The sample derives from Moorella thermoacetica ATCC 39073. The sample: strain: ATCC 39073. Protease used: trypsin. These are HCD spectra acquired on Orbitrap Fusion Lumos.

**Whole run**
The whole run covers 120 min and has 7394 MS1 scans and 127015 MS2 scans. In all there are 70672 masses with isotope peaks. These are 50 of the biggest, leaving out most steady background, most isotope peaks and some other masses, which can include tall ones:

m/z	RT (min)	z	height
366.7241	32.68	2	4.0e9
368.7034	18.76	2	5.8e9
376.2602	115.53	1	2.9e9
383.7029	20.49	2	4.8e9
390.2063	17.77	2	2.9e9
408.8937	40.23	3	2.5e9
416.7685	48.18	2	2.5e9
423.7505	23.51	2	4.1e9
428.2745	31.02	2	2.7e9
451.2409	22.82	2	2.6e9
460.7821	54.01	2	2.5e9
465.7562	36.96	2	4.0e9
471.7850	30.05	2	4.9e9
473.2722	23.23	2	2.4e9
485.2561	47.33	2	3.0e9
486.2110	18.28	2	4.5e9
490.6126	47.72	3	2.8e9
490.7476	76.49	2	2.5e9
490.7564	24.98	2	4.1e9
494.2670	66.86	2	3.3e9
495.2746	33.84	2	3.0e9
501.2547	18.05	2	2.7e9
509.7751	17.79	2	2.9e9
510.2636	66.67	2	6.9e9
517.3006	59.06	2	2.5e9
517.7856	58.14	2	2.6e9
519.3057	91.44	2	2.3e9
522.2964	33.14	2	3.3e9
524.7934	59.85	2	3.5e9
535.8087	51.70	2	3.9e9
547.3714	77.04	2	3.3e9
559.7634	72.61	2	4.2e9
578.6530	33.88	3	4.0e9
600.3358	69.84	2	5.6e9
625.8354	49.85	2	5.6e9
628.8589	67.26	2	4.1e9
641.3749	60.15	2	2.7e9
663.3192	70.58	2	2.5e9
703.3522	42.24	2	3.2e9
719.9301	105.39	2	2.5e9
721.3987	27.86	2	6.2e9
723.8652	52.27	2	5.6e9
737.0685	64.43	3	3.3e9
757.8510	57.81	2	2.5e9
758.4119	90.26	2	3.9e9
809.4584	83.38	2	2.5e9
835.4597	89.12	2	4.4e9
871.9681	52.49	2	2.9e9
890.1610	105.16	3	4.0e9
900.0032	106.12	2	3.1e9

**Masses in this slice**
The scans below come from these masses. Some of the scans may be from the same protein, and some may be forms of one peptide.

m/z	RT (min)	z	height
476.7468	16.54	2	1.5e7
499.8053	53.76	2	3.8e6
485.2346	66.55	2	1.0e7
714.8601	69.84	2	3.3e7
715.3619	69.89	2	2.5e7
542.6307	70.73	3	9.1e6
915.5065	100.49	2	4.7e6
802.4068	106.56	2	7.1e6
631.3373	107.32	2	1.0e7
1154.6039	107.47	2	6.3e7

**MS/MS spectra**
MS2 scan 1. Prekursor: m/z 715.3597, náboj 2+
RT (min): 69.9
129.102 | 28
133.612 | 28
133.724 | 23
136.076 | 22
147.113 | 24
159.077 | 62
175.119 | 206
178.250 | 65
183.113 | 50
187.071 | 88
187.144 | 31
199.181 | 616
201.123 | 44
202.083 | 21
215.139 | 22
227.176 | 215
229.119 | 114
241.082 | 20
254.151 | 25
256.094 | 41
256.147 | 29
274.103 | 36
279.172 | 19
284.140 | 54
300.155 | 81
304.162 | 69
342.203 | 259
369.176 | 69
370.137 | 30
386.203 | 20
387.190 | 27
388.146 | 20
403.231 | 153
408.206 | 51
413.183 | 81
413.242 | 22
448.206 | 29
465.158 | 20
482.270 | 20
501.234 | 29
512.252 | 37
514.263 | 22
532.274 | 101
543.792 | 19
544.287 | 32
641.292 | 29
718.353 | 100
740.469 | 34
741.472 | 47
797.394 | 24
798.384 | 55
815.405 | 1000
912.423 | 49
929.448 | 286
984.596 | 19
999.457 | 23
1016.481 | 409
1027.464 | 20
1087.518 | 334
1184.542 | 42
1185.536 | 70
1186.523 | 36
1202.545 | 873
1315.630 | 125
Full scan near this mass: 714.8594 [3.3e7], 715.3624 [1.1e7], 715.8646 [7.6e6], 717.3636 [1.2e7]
Best match: ILDASNPWEVER picked at isotope +1
Confidence in the match: 0.99
Source protein: Transposase (putative) YhgA-like domain-containing protein (Moth_0409, Q2RLE6)
Marked peaks: 175.119 y1, 304.162 y2, 403.231 y3, 532.274 y4, 718.353 y5, 815.405 y6, 408.206 y6^2+, 929.448 y7, 1016.481 y8, 1087.518 y9, 1202.545 y10, 1315.630 y11, 227.176 b2, 342.203 b3, 413.242 b4, 386.203 y3-NH3, 514.263 y4-H2O, 797.394 y6-H2O, 798.384 y6-NH3, 912.423 y7-NH3, 999.457 y8-NH3, 1184.542 y10-H2O, 199.181 a2, 159.077 internal AS, 187.071 internal DA, 201.123 internal LD-CO, 202.083 internal SN, 229.119 internal LD, 256.094 internal DAS-H2O, 256.147 internal PW-CO, 274.103 internal DAS, 284.140 internal PW, 300.155 internal LDA, 387.190 internal LDAS, 388.146 internal DASN, 413.183 internal PWE, 512.252 internal PWEV, 641.292 internal PWEVE, 1185.536 y10-H2O M+1

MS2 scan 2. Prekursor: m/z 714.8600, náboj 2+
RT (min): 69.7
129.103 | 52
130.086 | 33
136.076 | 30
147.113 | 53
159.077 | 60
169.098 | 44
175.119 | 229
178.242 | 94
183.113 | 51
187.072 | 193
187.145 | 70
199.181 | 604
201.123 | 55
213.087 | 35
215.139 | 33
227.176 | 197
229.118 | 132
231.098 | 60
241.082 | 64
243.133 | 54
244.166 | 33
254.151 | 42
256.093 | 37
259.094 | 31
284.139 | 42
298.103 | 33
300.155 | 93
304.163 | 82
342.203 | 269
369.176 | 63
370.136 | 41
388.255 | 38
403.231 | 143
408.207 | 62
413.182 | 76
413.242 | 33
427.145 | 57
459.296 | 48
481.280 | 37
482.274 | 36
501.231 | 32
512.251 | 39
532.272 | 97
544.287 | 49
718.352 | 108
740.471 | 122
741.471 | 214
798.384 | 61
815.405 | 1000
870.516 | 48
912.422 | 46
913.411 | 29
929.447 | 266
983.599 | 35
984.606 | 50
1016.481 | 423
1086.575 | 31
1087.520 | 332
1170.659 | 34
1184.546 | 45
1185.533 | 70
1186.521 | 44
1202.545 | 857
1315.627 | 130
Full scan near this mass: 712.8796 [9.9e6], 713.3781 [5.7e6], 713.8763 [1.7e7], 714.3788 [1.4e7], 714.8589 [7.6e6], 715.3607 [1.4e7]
Best match: ILDASNPWEVER
Confidence in the match: 0.99
Source protein: Transposase (putative) YhgA-like domain-containing protein (Moth_0409, Q2RLE6)
Marked peaks: 175.119 y1, 304.163 y2, 403.231 y3, 532.272 y4, 718.352 y5, 815.405 y6, 408.207 y6^2+, 929.447 y7, 1016.481 y8, 1087.520 y9, 1202.545 y10, 1315.627 y11, 227.176 b2, 342.203 b3, 413.242 b4, 798.384 y6-NH3, 912.422 y7-NH3, 199.181 a2, 159.077 internal AS, 187.072 internal DA, 201.123 internal LD-CO, 229.118 internal LD, 284.139 internal PW, 300.155 internal LDA, 413.182 internal PWE, 512.251 internal PWEV

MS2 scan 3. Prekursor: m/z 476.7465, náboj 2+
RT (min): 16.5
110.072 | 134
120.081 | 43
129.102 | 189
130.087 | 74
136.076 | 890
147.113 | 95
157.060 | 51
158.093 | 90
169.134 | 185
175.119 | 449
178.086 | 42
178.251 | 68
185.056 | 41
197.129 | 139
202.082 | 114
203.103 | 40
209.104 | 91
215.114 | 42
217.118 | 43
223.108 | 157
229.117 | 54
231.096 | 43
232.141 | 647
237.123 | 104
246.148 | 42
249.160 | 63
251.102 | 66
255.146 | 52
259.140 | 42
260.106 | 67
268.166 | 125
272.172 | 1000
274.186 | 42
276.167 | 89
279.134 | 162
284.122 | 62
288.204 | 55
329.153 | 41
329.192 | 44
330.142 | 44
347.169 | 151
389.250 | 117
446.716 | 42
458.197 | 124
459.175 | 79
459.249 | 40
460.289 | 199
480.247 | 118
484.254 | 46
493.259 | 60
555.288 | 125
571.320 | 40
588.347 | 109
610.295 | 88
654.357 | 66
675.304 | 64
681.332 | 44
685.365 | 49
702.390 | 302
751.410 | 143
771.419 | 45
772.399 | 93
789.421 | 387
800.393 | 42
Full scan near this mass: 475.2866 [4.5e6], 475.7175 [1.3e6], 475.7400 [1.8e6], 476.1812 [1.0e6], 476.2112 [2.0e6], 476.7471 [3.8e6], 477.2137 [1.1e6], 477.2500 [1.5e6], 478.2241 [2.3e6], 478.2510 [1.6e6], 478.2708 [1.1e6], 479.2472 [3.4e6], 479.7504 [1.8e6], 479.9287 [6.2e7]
Best match: SNPVAPDPR
Confidence in the match: 0.99
Source protein: Glycosyl transferase, group 1 (Moth_0666, Q2RKP7)
Marked peaks: 175.119 y1, 272.172 y2, 484.254 y4, 555.288 y5, 654.357 y6, 751.410 y7, 202.082 b2, 158.093 y1-NH3, 255.146 y2-NH3, 185.056 b2-NH3, 268.166 internal PVA, 284.122 internal APD, 480.247 internal PVAPD

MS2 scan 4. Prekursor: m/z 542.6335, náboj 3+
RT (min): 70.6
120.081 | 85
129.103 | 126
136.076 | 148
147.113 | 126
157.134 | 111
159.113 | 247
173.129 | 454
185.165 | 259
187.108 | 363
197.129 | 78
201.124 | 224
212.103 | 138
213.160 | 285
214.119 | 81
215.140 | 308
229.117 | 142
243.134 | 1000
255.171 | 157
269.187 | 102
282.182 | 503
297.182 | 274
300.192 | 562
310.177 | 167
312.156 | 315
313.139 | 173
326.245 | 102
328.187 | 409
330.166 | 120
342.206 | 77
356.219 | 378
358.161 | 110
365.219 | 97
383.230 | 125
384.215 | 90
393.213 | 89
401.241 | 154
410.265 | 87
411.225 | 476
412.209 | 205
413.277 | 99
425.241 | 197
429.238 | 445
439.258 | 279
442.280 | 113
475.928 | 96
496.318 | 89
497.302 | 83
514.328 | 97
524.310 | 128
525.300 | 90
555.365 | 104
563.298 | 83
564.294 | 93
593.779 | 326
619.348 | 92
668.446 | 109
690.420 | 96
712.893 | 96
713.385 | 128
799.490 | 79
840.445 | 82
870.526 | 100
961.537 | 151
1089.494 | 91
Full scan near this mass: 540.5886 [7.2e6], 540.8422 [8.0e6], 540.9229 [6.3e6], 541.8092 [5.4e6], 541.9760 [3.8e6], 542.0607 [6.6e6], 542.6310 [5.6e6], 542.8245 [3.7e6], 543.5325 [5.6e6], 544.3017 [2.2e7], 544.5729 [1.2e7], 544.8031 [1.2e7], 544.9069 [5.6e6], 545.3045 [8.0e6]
Best match: SLPNVTWHGPIIYK picked at isotope +1
Confidence in the match: 0.50
Alternatives: SLIEIRNLEFTYK, probability 0.10; another sequence or form, probability 0.40
The fragments do not clearly separate these candidates.
Source protein: Glycosyl transferase, group 1 (Moth_0666, Q2RKP7), if the peptide is right
Marked peaks (top candidate): 147.113 y1, 310.177 y2, 690.420 y6, 712.893 y12^2+, 201.124 b2, 129.103 y1-H2O, 173.129 a2, 136.076 immonium Y

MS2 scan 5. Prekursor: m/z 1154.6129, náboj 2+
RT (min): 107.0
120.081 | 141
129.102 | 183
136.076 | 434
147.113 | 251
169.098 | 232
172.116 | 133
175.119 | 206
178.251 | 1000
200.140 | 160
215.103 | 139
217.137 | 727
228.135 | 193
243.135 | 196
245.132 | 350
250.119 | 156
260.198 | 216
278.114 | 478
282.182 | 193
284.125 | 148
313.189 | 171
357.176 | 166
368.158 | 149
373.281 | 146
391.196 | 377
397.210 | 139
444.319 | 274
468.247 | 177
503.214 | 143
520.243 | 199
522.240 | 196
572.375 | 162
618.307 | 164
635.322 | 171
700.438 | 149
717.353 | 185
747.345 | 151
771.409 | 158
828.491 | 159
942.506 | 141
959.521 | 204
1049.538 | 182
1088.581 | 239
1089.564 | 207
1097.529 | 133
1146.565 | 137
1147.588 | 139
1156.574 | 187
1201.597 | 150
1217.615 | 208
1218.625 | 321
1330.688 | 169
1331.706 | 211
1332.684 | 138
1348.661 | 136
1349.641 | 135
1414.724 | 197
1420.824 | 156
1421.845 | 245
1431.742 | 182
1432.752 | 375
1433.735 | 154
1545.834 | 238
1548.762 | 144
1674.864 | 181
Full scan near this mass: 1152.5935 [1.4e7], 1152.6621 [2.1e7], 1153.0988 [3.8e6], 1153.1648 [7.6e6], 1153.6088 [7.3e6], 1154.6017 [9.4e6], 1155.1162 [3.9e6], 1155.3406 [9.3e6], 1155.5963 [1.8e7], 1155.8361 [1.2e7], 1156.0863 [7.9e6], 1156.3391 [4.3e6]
Best match: MIYNLELTLEEMQQQALLK
Confidence in the match: 0.85
Alternatives: another sequence or form, probability 0.15
Source protein: Transposase (putative) YhgA-like domain-containing protein (Moth_0409, Q2RLE6)
Marked peaks: 147.113 y1, 260.198 y2, 373.281 y3, 444.319 y4, 572.375 y5, 700.438 y6, 828.491 y7, 959.521 y8, 1088.581 y9, 1217.615 y10, 1330.688 y11, 1431.742 y12, 245.132 b2, 522.240 b4, 635.322 b5, 1349.641 b11, 129.102 y1-H2O, 942.506 y8-NH3, 1414.724 y12-NH3, 618.307 b5-NH3, 747.345 b6-NH3, 217.137 a2, 313.189 internal QAL, 357.176 internal NLE, 391.196 internal IYN, 503.214 internal LEEM, 520.243 internal YNLE, 136.076 immonium Y

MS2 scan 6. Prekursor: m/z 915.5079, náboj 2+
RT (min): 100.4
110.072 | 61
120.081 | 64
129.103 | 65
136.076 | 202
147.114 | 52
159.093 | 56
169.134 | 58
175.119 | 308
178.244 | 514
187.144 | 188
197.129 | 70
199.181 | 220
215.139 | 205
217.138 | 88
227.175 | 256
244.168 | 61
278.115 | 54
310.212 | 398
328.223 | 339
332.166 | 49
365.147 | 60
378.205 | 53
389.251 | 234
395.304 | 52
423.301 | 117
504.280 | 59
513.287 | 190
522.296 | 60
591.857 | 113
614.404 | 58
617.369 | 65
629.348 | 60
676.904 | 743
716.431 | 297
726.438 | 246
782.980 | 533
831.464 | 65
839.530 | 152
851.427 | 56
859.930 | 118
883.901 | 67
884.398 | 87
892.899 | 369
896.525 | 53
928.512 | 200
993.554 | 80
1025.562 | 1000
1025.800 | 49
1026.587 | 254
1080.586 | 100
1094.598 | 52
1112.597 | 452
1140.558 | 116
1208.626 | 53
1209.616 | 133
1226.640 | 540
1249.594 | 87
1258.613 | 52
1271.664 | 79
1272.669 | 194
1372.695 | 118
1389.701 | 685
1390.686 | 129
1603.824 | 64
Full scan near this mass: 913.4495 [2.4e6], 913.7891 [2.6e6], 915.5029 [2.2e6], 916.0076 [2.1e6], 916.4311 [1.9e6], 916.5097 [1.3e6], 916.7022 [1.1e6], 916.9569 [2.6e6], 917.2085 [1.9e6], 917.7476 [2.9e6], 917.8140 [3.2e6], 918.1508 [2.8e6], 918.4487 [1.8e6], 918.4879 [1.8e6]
Best match: LITIYNSPPDVLDTLR
Confidence in the match: 0.99
Source protein: Glycosyl transferase, group 1 (Moth_0666, Q2RKP7)
Marked peaks: 175.119 y1, 389.251 y3, 504.280 y4, 617.369 y5, 716.431 y6, 831.464 y7, 928.512 y8, 1025.562 y9, 513.287 y9^2+, 1112.597 y10, 1226.640 y11, 1389.701 y12, 1603.824 y14, 227.175 b2, 328.223 b3, 1094.598 y10-H2O, 1208.626 y11-H2O, 1209.616 y11-NH3, 1372.695 y12-NH3, 310.212 b3-H2O, 423.301 b4-H2O, 199.181 a2, 187.144 internal IT-CO, 197.129 internal IT-H2O, 215.139 internal IT, 278.115 internal YN, 365.147 internal YNS, 378.205 internal TIY, 522.296 internal PPDVL, 136.076 immonium Y

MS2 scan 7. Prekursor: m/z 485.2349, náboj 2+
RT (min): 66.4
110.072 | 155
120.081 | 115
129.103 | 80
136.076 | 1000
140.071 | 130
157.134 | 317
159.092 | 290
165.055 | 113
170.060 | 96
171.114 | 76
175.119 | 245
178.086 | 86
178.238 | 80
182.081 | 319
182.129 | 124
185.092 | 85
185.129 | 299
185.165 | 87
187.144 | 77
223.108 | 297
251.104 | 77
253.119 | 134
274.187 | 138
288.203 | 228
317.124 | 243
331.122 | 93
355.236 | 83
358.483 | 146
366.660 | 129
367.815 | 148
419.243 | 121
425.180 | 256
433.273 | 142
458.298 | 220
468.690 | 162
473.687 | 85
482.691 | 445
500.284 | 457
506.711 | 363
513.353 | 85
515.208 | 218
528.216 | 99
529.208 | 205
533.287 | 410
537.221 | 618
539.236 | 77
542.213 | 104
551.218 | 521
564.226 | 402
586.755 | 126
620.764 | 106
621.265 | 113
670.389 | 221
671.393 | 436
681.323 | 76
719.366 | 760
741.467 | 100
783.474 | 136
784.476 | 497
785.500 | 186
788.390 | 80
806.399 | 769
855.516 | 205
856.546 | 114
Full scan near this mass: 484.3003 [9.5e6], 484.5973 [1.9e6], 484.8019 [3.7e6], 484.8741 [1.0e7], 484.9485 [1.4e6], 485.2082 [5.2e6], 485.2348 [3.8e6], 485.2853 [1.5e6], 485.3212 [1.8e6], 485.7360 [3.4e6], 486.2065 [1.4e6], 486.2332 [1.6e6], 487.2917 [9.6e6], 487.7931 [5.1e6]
Best match: YSWNLMR
Confidence in the match: 0.99
Source protein: Glycosyl transferase, group 1 (Moth_0666, Q2RKP7)
Marked peaks: 175.119 y1, 419.243 y3, 533.287 y4, 719.366 y5, 806.399 y6, 251.104 b2, 788.390 y6-H2O, 223.108 a2, 136.076 immonium Y, 159.092 immonium W
Looks chimeric with: LALGIPEVR [z=2] - 185.129 b2, 274.187 y2, 355.236 b4, 500.284 y4, 670.389 y6, 783.474 y7

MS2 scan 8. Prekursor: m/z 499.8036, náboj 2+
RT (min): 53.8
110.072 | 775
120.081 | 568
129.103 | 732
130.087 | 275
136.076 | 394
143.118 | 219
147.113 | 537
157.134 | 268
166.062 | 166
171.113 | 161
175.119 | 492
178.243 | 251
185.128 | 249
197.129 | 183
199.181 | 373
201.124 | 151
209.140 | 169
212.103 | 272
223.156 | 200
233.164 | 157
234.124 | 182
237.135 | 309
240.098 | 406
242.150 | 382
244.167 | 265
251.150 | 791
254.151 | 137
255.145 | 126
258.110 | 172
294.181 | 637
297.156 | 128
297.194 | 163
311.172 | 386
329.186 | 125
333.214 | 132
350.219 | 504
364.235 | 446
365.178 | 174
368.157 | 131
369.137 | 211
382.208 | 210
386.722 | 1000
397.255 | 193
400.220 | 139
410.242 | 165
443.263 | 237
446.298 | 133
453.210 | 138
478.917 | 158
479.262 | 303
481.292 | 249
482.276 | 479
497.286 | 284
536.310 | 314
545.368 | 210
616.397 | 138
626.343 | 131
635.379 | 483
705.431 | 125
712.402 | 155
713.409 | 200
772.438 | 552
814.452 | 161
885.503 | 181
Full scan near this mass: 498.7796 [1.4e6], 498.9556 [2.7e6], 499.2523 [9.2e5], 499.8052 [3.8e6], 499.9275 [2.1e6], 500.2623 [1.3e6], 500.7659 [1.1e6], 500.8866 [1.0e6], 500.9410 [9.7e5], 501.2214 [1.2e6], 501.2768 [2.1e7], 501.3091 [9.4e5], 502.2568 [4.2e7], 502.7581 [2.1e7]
Best match: LLHVLEFK
Confidence in the match: 0.99
Source protein: Glycosyl transferase, group 1 (Moth_0666, Q2RKP7)
Marked peaks: 147.113 y1, 294.181 y2, 536.310 y4, 635.379 y5, 772.438 y6, 386.722 y6^2+, 443.263 y7^2+, 364.235 b3, 705.431 b6, 129.103 y1-H2O, 130.087 y1-NH3, 199.181 a2, 479.262 internal HVLE, 110.072 immonium H, 120.081 immonium F
Looks chimeric with: IHVFIATSDIHLK [z=3] - 251.150 b2, 350.219 b3, 397.255 y3, 497.286 b4, 712.402 y6

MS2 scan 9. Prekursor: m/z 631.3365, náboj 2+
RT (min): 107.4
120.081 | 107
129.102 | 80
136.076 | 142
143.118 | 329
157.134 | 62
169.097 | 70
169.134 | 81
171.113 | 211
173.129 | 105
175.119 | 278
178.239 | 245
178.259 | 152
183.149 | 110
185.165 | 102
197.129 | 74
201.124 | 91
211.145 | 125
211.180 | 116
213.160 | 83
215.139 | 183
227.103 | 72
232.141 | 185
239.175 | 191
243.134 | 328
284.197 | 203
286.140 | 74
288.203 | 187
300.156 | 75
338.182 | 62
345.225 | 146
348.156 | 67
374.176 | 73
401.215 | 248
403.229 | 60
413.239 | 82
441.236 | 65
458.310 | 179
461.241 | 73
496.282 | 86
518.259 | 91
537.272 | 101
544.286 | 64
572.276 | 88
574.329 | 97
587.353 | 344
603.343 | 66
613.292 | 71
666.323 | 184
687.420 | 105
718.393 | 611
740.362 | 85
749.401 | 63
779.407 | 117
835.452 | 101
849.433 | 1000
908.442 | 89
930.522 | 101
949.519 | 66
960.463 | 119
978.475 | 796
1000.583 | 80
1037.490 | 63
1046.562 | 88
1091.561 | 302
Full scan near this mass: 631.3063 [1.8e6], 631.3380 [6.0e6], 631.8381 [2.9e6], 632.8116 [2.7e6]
Best match: GLLEMMEILGR
Confidence in the match: 0.99
Source protein: Glycosyl transferase, group 1 (Moth_0666, Q2RKP7)
Marked peaks: 175.119 y1, 232.141 y2, 345.225 y3, 458.310 y4, 587.353 y5, 718.393 y6, 849.433 y7, 978.475 y8, 1091.561 y9, 171.113 b2, 284.197 b3, 413.239 b4, 544.286 b5, 960.463 y8-H2O, 143.118 a2, 215.139 internal LE-CO, 243.134 internal LE, 374.176 internal LEM

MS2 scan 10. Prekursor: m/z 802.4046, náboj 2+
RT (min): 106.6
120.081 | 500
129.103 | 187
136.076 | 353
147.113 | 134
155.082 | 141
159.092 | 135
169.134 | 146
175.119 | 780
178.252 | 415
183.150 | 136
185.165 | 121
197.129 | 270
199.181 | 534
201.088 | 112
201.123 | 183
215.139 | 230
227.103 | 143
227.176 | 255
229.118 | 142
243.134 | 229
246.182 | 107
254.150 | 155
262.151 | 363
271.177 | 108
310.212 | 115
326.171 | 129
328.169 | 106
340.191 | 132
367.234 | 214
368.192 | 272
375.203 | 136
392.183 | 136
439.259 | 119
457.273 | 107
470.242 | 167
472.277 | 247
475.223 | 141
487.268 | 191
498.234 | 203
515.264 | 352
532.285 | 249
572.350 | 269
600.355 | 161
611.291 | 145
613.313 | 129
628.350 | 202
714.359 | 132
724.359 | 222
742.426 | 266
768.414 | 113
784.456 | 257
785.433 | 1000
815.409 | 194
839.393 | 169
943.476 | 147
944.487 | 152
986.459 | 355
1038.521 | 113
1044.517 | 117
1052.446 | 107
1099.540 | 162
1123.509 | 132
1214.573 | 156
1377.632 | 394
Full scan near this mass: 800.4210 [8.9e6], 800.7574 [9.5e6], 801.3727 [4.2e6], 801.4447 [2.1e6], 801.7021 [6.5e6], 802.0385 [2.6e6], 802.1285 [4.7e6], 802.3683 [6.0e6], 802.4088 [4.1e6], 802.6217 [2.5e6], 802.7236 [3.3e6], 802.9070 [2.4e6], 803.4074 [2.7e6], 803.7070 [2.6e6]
Best match: IIYDIFDLYADSR
Confidence in the match: 0.99
Source protein: Glycosyl transferase, group 1 (Moth_0666, Q2RKP7)
Marked peaks: 175.119 y1, 262.151 y2, 724.359 y6, 839.393 y7, 986.459 y8, 1099.540 y9, 1214.573 y10, 1377.632 y11, 227.176 b2, 199.181 a2, 392.183 internal IYD, 120.081 immonium F, 136.076 immonium Y

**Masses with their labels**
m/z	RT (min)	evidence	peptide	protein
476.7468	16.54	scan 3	SNPVAPDPR	Glycosyl transferase, group 1 (Q2RKP7)
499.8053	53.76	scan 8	LLHVLEFK	Glycosyl transferase, group 1 (Q2RKP7)
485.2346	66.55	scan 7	YSWNLMR	Glycosyl transferase, group 1 (Q2RKP7)
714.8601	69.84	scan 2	ILDASNPWEVER	Transposase (putative) YhgA-like domain-containing protein (Q2RLE6)
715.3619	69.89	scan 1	ILDASNPWEVER picked at isotope +1	Transposase (putative) YhgA-like domain-containing protein (Q2RLE6)
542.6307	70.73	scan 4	SLPNVTWHGPIIYK picked at isotope +1 (uncertain)	Glycosyl transferase, group 1 (Q2RKP7), if the peptide is right
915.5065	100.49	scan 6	LITIYNSPPDVLDTLR	Glycosyl transferase, group 1 (Q2RKP7)
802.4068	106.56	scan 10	IIYDIFDLYADSR	Glycosyl transferase, group 1 (Q2RKP7)
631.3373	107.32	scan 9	GLLEMMEILGR	Glycosyl transferase, group 1 (Q2RKP7)
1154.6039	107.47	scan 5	MIYNLELTLEEMQQQALLK	Transposase (putative) YhgA-like domain-containing protein (Q2RLE6)

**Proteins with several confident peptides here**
- Scans 1, 2 and 5: 2 peptides of Transposase (putative) YhgA-like domain-containing protein (Moth_0409, Q2RLE6). These scans cover residues 247-277 of its 336 residues.
- Scans 3, 6, 7, 8, 9 and 10: 6 peptides of Glycosyl transferase, group 1 (Moth_0666, Q2RKP7). These scans cover residues 14-22, 121-133, 143-150, 177-192, 216-226 and 363-369 of its 381 residues. Scan 4 may belong here too.